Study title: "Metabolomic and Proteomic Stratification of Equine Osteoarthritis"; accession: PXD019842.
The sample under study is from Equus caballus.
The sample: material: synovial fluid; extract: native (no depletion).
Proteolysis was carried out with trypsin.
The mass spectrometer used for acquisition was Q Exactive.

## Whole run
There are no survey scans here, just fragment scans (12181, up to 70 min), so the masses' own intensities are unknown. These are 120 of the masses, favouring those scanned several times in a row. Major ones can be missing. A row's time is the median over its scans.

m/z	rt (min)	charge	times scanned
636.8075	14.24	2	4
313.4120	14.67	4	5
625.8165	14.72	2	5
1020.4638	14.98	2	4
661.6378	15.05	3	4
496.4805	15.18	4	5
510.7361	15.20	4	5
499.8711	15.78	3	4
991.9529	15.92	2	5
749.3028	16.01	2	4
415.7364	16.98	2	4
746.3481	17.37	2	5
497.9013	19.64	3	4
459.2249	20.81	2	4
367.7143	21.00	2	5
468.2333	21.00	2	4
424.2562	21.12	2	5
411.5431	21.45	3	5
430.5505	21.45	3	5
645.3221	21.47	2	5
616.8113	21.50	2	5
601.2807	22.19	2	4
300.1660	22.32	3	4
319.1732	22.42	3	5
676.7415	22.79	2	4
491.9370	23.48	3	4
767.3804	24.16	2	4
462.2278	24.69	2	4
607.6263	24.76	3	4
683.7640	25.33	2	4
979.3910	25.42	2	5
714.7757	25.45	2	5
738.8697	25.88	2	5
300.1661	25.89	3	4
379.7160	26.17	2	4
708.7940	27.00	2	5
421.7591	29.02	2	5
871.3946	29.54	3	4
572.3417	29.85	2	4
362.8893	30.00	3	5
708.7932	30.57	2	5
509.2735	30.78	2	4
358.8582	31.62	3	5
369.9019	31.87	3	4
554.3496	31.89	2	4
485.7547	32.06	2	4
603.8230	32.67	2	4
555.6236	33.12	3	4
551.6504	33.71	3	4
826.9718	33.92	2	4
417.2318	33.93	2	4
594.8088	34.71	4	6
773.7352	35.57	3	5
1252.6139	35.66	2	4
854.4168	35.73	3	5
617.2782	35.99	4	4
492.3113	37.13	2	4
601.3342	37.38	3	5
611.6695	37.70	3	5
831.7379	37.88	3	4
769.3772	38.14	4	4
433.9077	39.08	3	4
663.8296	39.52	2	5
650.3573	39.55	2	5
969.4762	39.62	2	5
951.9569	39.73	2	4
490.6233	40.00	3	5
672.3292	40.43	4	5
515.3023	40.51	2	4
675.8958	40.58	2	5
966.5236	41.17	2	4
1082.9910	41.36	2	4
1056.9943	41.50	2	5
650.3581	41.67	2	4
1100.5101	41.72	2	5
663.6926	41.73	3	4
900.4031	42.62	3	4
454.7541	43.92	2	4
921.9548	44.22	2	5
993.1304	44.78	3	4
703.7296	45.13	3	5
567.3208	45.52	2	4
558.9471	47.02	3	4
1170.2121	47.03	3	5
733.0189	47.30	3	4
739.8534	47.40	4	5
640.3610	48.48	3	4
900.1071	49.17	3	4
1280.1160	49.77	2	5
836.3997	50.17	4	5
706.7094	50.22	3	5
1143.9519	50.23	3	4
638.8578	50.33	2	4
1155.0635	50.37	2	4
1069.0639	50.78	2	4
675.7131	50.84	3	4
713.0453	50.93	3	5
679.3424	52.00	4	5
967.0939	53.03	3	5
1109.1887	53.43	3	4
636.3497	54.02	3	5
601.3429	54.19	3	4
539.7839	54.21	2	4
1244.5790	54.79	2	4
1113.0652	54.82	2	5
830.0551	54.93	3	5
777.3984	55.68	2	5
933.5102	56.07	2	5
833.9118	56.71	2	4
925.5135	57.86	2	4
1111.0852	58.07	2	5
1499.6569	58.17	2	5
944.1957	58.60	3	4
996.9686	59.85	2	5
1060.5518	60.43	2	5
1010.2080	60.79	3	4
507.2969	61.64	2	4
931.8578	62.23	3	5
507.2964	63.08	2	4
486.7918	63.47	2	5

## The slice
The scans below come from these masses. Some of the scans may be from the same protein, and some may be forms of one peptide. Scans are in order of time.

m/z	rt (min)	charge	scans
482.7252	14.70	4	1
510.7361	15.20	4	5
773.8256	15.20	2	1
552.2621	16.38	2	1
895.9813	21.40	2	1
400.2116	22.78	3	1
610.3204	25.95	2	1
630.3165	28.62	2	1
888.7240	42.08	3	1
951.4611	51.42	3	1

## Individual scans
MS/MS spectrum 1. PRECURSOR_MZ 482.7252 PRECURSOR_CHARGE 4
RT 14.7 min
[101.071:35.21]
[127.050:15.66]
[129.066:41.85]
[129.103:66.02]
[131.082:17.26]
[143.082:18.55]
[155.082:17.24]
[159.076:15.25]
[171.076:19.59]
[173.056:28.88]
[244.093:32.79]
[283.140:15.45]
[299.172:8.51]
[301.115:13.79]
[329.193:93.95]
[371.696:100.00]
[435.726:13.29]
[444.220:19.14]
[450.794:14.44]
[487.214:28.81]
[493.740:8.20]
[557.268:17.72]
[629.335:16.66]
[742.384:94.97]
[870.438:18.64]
Marked peaks: y3 +GPR (329.193); y4 +D (444.220); y6 +GK (629.335); y7 +P(+15.99) (742.384); y7++ (371.696); y9 +GA (870.438); y9++ (435.726); y12++ +GAD (557.268); b2 +GD (173.056); b5 +KGE (487.214); b3-H2O (283.140); b4-NH3++ (171.076); int AG-CO (101.071); int AG (129.066); int SA-CO (131.082); int GP (155.082); int SA (159.076); int GAD (244.093); int P(+15.99)GK (299.172); int GADG (301.115)
Proposed peptide: GDKGEP(+15.99)GSAGADGAP(+15.99)GKDGPR [0.35] / something else [0.65]
Protein: Collagen type III alpha 1 chain (COL3A1, A0A9L0T3T3), if the peptide is right

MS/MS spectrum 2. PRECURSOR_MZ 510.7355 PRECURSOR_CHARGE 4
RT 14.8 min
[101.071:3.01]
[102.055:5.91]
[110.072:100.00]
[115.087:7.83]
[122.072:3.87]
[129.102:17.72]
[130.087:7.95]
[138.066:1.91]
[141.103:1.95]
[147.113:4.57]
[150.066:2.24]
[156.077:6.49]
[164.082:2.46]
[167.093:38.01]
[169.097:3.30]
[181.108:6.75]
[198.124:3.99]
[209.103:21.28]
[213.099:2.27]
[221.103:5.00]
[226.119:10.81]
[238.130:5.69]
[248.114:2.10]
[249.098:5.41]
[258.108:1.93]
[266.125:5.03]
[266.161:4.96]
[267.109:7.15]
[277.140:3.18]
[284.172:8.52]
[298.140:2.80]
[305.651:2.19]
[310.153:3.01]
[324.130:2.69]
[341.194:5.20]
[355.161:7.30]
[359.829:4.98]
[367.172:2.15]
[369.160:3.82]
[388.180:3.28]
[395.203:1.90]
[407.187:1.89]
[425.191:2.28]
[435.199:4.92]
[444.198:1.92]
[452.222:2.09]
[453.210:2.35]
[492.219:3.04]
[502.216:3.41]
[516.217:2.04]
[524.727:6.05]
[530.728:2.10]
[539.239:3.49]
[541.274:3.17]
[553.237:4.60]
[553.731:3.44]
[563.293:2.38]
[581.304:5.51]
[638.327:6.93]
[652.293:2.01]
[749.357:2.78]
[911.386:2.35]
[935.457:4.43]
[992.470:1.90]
Marked peaks: y1 +K (147.113); y2 +H (284.172); y5 +PAE (581.304); y8 +PQE (935.457); b2 +HA (209.103); b3 +T (310.153); b5++ +KD (277.140); b8 +DNE (911.386); b9++ +H(+57.02) (553.237); b9+++ (369.160); b11+++ +PQ (444.198); y1-H2O (129.102); y1-NH3 (130.087); y2-H2O (266.161); y3-H2O (395.203); y5-H2O (563.293); a2 (181.108); int PA-CO (141.103); int PA (169.097); int PQ-CO (198.124); int PQ (226.119); int EH-H2O (249.098); int QE (258.108); int EH (267.109); int EPA (298.140); int EH(+57.02) (324.130); int PQE (355.161); int PAEH (435.199); int PQEPAE (652.293); imm. Q (101.071); imm. E (102.055); imm. H (110.072)
Proposed peptide: HATKDDNEH(+57.02)PQEPAEHK [0.25] / HATKDDNEHPQEPAE(+57.02)HK [0.20] / HATKDDNEHPQEPAEH(+57.02)K [0.10] / HATKDDNEHPQE(+57.02)PAEHK [0.10] / something else [0.35]
Protein: Serpin family A member 1 (SERPINA1, F7CYP1), if the peptide is right

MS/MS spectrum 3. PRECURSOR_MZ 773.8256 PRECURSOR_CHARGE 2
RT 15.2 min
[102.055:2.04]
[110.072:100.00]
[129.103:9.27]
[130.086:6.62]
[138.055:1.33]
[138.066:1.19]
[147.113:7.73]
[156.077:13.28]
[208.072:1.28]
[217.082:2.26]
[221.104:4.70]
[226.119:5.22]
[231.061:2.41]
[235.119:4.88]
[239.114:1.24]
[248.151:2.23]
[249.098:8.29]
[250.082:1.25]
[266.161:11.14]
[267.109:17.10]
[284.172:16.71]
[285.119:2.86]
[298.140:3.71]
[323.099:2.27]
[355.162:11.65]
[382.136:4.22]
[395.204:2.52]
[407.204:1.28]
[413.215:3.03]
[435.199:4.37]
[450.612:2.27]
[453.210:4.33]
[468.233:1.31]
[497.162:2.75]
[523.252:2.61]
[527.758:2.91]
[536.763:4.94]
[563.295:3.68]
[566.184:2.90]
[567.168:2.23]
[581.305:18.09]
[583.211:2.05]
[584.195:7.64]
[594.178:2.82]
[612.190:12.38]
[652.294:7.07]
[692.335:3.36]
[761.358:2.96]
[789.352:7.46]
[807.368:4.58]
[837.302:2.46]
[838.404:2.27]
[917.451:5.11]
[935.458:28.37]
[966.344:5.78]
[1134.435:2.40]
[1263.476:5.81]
Marked peaks: y1 +K (147.113); y2 +H (284.172); y3 +E (413.215); y5 +PA (581.305); y7 +QE (838.404); y8 +P (935.458); y8++ (468.233); y9++ +H (536.763); b2 +DD (231.061); b5 +N(+0.98)EH (612.190); b7 +PQ (837.302); b8 +E (966.344); b10 +PA (1134.435); b11 +E (1263.476); y1-H2O (129.103); y1-NH3 (130.086); y2-H2O (266.161); y3-H2O (395.204); y5-H2O (563.295); y6-H2O (692.335); y8-H2O (917.451); y9-H2O++ (527.758); b5-H2O (594.178); a5 (584.195); int PQ (226.119); int HP (235.119); int EH-CO (239.114); int EH-H2O (249.098); int EH (267.109); int EPA (298.140); int PQE (355.162); int N(+0.98)EH (382.136); int PAEH (435.199); int DN(+0.98)EH (497.162); int PQEPA (523.252); int PQEPAE (652.294); imm. E (102.055); imm. H (110.072)
Proposed peptide: DDN(+0.98)EHPQEPAEHK [0.98]
Protein: Serpin family A member 1 (SERPINA1, F7CYP1)

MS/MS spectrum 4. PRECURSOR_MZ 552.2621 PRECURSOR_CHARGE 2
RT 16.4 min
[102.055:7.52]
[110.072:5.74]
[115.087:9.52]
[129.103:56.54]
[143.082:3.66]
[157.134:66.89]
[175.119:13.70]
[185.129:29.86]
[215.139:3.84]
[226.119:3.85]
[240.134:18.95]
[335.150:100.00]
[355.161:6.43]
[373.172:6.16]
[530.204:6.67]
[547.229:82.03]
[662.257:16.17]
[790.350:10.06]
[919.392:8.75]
Marked peaks: y1 +R (175.119); y2 +C(+57.02) (335.150); y4 +PD (547.229); y5 +D (662.257); y6 +K (790.350); y7 +E (919.392); b2 +AL (185.129); y4-NH3 (530.204); a2 (157.134); int EKD-H2O (355.161); int EKD (373.172); imm. E (102.055)
Proposed peptide: ALEKDPDC(+57.02)R [0.99]
Protein: Lymphocyte cytosolic protein 1 (LCP1, A0A5F5Q0H5)

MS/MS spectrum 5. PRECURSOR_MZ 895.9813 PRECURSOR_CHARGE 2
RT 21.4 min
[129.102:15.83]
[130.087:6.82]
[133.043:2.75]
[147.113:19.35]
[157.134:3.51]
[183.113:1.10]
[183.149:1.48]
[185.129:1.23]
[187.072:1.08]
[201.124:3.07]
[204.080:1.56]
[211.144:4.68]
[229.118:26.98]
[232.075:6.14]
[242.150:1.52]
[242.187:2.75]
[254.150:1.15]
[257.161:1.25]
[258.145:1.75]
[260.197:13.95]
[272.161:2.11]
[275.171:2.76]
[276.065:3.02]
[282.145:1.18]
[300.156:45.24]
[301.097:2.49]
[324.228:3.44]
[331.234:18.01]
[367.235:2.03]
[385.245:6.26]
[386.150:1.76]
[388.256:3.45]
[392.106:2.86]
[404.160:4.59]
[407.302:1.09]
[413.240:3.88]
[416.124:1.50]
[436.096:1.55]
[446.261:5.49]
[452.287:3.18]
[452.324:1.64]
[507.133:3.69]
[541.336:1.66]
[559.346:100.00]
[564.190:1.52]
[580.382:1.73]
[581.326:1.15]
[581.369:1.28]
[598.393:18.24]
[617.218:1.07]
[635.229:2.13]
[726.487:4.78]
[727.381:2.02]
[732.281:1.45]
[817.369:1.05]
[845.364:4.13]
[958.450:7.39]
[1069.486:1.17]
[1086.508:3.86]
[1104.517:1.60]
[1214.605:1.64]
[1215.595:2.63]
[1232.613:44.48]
Marked peaks: y1 +K (147.113); y2 +Q (275.171); b3 +IGE (300.156); b4 +L (413.240); y1-H2O (129.102); y1-NH3 (130.087); y2-H2O (257.161); y2-NH3 (258.145); b3-H2O (282.145); a3 (272.161); a4 (385.245)
Proposed peptide: IGELERTLSAVSMQQK at M+1 [0.50] / something else [0.50]

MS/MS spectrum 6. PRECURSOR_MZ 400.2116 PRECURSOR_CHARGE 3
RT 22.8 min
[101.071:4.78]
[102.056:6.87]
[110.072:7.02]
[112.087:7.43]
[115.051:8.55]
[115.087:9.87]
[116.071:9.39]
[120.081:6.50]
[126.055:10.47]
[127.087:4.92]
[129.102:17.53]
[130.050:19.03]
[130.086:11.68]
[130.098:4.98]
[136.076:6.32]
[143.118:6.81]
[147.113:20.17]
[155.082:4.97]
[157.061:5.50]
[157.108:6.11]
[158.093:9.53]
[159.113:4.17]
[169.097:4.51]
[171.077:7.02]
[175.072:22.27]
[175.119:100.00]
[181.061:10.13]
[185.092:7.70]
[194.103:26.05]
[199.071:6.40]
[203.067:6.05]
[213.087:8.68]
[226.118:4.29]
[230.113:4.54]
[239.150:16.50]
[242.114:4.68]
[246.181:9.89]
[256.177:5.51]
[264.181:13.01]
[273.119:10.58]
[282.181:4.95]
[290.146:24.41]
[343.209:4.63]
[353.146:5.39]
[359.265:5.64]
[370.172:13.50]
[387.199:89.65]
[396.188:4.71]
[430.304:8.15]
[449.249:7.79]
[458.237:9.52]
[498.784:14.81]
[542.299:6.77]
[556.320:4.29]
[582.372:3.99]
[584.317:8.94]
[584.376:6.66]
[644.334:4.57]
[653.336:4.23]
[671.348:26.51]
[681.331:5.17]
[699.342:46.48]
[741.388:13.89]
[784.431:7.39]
Marked peaks: y1 +R (175.119); y2 +D (290.146); y3 +P (387.199); y3++ (194.103); y6 +SGI (644.334); y7 +P (741.388); y8++ +R (449.249); y9++ +V (498.784); y10++ +S (542.299); b2 +DS (203.067); b4 +VR (458.237); b7 +PSG (699.342); y1-H2O (157.108); y1-NH3 (158.093); y2-NH3 (273.119); y3-NH3 (370.172); b7-H2O (681.331); a2 (175.072); a7 (671.348); int PS (185.092); int PD (213.087); int PSG (242.114); int VR (256.177); int SVR (343.209); imm. R-NH3 (112.087)
Proposed peptide: DSVRPSGIPDR [0.75] / something else [0.25]

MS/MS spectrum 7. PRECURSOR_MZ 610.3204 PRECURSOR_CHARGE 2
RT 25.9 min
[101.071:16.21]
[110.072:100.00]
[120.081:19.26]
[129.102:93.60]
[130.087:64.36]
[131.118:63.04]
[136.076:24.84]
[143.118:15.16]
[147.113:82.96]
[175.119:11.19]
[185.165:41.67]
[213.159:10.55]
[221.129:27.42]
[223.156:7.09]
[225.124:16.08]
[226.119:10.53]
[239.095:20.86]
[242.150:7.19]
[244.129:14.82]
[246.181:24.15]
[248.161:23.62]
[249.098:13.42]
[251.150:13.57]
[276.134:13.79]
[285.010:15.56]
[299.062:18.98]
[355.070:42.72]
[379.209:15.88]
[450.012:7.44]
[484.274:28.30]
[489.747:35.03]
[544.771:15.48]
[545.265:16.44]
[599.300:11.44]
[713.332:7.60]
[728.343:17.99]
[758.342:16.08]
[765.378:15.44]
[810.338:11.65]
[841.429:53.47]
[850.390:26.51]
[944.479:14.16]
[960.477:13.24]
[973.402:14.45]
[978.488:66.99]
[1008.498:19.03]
Marked peaks: y1 +K (147.113); y2 +T (248.161); y5 +D(+21.98)TL (599.300); y6 +E (728.343); y7 +L (841.429); y8 +H (978.488); y8++ (489.747); b2 +LQ (242.150); b3 +H (379.209); b6 +LED(+21.98) (758.342); y1-H2O (129.102); y1-NH3 (130.087); y8-H2O (960.477); y9-H2O++ (544.771); y9-NH3++ (545.265); b2-NH3 (225.124); int HL-CO (223.156); int HL (251.150); imm. Q (101.071); imm. H (110.072)
Proposed peptide: LQHLEDTLTK and a sodium ion in place of a proton (+21.982 Da), position not fixed by the fragments [0.90]
Protein: Serpin family A member 1 (SERPINA1, F7CYP1)

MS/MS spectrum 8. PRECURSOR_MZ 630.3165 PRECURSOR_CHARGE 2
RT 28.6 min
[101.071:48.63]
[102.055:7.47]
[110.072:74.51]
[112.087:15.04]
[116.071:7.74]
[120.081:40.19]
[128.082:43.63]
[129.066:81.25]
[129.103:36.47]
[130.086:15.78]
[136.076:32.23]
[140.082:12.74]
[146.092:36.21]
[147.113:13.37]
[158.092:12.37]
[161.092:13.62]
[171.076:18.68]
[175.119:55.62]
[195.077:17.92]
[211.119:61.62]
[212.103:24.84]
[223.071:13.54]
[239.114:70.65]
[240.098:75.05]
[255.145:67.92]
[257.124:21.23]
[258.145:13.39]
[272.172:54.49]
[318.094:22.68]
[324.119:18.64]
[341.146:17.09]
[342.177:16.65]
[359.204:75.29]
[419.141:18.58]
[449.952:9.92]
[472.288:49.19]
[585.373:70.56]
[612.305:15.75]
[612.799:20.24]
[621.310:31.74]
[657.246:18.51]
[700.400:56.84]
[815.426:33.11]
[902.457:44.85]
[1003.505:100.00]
Marked peaks: y1 +R (175.119); y2 +P (272.172); y3 +S (359.204); y4 +L (472.288); y5 +L (585.373); y6 +D (700.400); y7 +D (815.426); y8 +S (902.457); y9 +T (1003.505); b2 +QQ (257.124); y1-NH3 (158.092); y2-NH3 (255.145); y3-NH3 (342.177); b2-H2O (239.114); b2-NH3 (240.098); b3-NH3 (341.146); b6-H2O (657.246); a1 (101.071); p-H2O++ (621.310); int SDD (318.094); int TSDD (419.141); imm. R-NH3 (112.087)
Proposed peptide: QQTSDDLLSPR [0.99]
Protein: Carboxypeptidase B2 (CPB2, A0A5F5PLV2)

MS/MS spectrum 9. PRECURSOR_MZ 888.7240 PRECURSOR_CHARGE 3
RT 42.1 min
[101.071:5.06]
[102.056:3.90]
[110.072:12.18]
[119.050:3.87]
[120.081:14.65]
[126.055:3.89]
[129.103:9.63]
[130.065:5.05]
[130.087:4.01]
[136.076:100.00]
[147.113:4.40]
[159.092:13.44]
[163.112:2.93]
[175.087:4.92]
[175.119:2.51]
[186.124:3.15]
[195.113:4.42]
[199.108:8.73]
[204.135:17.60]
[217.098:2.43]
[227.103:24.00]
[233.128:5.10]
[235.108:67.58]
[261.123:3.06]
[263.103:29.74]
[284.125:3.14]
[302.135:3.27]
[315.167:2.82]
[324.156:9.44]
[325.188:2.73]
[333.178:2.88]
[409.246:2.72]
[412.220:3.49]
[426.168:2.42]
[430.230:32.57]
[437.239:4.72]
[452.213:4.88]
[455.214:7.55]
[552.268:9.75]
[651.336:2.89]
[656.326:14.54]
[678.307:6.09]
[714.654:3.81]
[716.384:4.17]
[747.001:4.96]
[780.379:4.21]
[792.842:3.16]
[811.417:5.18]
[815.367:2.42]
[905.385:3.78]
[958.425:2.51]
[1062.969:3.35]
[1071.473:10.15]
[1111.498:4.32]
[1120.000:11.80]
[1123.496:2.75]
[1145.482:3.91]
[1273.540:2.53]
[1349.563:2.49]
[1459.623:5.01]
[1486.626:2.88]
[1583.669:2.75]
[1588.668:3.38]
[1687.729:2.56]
Marked peaks: y1 +K (147.113); y2 +G (204.135); y3 +E (333.178); y4 +P (430.230); y6 +PE(+21.98) (678.307); y7 +H (815.367); y10 +SNE (1145.482); y11 +Q (1273.540); y12 +W (1459.623); y13 +E (1588.668); y14 +V (1687.729); y16++ +ID (958.425); y18++ +PE (1071.473); y19++ +P (1120.000); y19+++ (747.001); b2 +DF (263.103); b3 +Y (426.168); y1-H2O (129.103); y1-NH3 (130.087); y2-H2O (186.124); y3-H2O (315.167); y4-H2O (412.220); y18-NH3++ (1062.969); a2 (235.108); int PP (195.113); int PE-CO (199.108); int PE (227.103); int YP-CO (233.128); int YP (261.123); int PEG (284.125); int PPE (324.156); int PPEI (437.239); int PEID (455.214); int PPEID (552.268); int PPEIDV (651.336); imm. Q (101.071); imm. E (102.056); imm. H (110.072); imm. F (120.081); imm. Y (136.076); imm. W (159.092)
Proposed peptide: DFYPPEIDVEWQSNEHPEPEGK + a sodium ion in place of a proton (+21.982 Da) (site open) [0.90]
Protein: Immunoglobulin heavy constant mu (IGHM, H9GZQ9)

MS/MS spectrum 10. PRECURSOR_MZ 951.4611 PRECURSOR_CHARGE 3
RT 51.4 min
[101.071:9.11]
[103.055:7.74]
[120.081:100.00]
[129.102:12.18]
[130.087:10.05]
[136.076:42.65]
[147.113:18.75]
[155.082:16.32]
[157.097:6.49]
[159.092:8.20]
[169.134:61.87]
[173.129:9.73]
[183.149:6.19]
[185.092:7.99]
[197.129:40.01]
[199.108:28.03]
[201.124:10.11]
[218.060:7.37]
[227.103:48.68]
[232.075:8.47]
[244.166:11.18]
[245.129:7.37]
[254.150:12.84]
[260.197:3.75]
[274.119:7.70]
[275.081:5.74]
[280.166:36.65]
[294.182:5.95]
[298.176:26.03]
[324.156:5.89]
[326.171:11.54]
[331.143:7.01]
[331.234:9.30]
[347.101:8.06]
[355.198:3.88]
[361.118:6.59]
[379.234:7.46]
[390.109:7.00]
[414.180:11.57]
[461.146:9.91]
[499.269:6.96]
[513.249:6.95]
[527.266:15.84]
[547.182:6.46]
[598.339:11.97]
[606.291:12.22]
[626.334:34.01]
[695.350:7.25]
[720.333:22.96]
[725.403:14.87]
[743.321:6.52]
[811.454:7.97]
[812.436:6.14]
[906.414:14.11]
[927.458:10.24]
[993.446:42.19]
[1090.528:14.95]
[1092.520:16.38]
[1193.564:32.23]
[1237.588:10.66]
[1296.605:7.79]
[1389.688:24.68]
Marked peaks: y1 +K (147.113); y2 +L (260.197); y3 +A (331.234); y5 +C(+57.02)D (606.291); y6 +N (720.333); y7 +W (906.414); y8 +S (993.446); y9 +V (1092.520); y10 +T (1193.564); y12 +PV (1389.688); y12++ (695.350); b2 +VP (197.129); b5 +VGC(+57.02) (513.249); b6 +L (626.334); b7 +V (725.403); b8 +S (812.436); b9 +N(+0.98) (927.458); b10 +Y (1090.528); b11 +F (1237.588); y1-H2O (129.102); y1-NH3 (130.087); a2 (169.134); a6 (598.339); int VG (157.097); int VT-CO (173.129); int PE-CO (199.108); int VT (201.124); int GC(+57.02) (218.060); int PE (227.103); int FP (245.129); int PVG (254.150); int SW (274.119); int NC(+57.02) (275.081); int PVT-H2O (280.166); int PVT (298.176); int PEP (324.156); int EPV (326.171); int GC(+57.02)L (331.143); int C(+57.02)DA (347.101); int NC(+57.02)D (390.109); int PVGC(+57.02) (414.180); int NC(+57.02)DA (461.146); int PVGC(+57.02)L (527.266); imm. F (120.081); imm. Y (136.076); imm. W (159.092)
Proposed peptide: VPVGC(+57.02)LVSN(+0.98)YFPEPVTVSWNC(+57.02)DALK [0.98]
Protein: Immunoglobulin heavy constant mu (IGHM, H9GZQ9)

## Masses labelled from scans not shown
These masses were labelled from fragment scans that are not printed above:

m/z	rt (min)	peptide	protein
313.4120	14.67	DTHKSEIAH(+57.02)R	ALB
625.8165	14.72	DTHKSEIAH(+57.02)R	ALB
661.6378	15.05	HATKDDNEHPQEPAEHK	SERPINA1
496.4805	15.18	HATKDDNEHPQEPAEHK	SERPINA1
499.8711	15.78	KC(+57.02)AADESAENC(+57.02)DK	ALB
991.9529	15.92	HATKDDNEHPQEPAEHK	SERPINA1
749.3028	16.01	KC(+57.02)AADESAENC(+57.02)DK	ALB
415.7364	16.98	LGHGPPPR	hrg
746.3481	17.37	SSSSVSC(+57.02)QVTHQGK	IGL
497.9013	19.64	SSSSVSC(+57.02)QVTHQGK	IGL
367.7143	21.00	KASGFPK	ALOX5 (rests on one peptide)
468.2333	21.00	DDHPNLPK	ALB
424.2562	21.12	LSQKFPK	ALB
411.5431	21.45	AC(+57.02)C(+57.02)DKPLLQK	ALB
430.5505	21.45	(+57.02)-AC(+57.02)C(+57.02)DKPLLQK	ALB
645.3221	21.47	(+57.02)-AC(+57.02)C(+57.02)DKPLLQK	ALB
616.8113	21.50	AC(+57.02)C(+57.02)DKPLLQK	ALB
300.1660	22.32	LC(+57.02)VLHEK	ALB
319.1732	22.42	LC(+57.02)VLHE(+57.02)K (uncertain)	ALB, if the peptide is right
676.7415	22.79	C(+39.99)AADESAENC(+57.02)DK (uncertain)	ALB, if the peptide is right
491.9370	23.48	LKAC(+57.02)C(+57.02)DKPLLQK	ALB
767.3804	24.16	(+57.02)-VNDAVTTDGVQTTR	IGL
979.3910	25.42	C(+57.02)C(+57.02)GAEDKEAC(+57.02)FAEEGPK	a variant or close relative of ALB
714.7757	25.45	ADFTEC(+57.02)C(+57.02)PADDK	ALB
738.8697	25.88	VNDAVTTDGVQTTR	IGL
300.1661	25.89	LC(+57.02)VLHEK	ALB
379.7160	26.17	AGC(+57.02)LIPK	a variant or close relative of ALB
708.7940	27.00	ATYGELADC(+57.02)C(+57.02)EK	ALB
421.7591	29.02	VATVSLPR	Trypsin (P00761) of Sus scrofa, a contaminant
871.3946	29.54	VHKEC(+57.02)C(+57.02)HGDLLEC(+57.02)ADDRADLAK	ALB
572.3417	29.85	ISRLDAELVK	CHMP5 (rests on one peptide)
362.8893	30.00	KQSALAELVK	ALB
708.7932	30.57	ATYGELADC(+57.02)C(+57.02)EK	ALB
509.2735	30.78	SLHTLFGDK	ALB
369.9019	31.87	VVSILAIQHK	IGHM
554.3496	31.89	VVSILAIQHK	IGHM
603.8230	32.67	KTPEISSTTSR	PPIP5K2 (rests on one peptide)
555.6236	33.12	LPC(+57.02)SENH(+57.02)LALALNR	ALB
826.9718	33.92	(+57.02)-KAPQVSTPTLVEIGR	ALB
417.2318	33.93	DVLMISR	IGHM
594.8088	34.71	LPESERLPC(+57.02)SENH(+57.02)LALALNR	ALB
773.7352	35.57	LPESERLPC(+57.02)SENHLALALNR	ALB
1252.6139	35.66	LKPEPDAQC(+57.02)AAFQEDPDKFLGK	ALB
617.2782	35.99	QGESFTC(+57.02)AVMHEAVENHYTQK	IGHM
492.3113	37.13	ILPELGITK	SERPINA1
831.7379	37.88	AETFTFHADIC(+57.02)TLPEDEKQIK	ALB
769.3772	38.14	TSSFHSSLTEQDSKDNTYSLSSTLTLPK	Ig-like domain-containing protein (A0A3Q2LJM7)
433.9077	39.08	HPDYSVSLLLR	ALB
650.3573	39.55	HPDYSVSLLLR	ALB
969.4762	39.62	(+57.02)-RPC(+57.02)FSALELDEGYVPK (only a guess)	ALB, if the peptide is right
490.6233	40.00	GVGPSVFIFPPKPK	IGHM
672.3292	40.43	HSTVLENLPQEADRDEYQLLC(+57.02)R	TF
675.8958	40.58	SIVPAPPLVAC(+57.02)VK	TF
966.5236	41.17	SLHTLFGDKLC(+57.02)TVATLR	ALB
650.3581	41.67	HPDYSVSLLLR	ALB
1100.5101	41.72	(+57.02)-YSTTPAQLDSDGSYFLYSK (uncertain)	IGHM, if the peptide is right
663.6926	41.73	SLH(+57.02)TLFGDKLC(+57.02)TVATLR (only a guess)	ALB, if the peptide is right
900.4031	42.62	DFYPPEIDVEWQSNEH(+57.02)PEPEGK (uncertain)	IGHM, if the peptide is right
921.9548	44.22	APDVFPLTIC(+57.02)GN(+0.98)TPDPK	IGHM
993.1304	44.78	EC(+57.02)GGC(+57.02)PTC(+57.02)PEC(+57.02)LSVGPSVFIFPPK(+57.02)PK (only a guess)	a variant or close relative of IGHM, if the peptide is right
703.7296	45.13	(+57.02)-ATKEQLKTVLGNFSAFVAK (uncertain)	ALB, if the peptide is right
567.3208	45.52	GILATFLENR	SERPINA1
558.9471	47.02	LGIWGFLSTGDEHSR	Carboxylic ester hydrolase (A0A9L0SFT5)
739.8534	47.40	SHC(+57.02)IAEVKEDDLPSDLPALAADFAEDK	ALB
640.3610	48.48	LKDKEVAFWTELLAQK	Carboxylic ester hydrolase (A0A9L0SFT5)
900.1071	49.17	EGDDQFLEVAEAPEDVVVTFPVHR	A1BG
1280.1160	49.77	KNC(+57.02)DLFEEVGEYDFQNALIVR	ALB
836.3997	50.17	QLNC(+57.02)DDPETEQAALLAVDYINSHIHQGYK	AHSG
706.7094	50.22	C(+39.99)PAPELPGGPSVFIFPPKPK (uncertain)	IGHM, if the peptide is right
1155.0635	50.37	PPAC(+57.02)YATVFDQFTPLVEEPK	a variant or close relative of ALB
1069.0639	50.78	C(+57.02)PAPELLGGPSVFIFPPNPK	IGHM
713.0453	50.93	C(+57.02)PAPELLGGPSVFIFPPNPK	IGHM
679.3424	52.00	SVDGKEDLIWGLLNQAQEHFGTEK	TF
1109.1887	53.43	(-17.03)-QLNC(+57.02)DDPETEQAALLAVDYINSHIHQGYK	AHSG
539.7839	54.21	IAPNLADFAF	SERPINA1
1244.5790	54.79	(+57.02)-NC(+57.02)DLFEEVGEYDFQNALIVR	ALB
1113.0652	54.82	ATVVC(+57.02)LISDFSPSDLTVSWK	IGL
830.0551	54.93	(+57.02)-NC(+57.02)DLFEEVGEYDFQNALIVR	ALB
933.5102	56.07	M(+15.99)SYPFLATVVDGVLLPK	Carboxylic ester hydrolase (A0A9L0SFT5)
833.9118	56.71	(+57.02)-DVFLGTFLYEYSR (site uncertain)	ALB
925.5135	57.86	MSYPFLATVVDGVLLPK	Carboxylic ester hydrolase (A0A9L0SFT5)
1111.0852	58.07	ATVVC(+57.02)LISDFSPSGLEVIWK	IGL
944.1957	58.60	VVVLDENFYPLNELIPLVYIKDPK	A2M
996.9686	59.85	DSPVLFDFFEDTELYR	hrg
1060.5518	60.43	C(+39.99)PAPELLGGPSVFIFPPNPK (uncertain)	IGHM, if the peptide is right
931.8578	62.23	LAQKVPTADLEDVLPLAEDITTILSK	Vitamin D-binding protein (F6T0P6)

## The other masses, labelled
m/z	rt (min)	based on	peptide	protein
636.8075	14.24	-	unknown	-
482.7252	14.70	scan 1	GDKGEP(+15.99)GSAGADGAP(+15.99)GKDGPR (only a guess)	COL3A1, if the peptide is right
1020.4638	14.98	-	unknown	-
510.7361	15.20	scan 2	HATKDDNEH(+57.02)PQEPAEHK (only a guess)	SERPINA1, if the peptide is right
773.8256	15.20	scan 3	DDN(+0.98)EHPQEPAEHK	SERPINA1
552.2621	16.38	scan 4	ALEKDPDC(+57.02)R	LCP1
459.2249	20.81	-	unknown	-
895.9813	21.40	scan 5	IGELERTLSAVSMQQK at M+1 (uncertain)	-
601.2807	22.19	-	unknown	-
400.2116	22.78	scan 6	DSVRPSGIPDR (uncertain)	-
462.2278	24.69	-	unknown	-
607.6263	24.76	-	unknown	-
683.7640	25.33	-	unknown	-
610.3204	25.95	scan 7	LQHLEDTLTK with a sodium ion in place of a proton (+21.982 Da); the site is not settled	SERPINA1
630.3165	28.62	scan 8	QQTSDDLLSPR	CPB2
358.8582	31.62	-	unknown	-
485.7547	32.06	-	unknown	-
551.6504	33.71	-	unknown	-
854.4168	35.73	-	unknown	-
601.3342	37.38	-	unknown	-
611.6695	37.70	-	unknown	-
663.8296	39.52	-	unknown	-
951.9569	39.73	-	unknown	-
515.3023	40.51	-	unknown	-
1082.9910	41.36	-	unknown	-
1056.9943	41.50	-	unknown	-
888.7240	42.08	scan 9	DFYPPEIDVEWQSNEHPEPEGK and a sodium ion in place of a proton (+21.982 Da), position not fixed by the fragments	IGHM
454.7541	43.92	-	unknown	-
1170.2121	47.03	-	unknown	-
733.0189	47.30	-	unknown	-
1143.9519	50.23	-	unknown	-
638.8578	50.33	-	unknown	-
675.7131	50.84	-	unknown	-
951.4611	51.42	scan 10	VPVGC(+57.02)LVSN(+0.98)YFPEPVTVSWNC(+57.02)DALK	IGHM
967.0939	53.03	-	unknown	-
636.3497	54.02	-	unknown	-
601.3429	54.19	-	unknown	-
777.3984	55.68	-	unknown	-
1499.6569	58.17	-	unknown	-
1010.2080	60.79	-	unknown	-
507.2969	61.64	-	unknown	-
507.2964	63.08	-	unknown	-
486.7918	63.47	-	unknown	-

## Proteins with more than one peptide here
- Scans 3 and 7: 2 peptides of Serpin family A member 1 (SERPINA1, F7CYP1). These scans cover residues 40-52 and 287-296 of its 421 residues. Scan 2 may belong here too.
- Scans 9 and 10: 2 peptides of Immunoglobulin heavy constant mu (IGHM, H9GZQ9). These scans cover residues 152-176 and 378-399 of its 525 residues.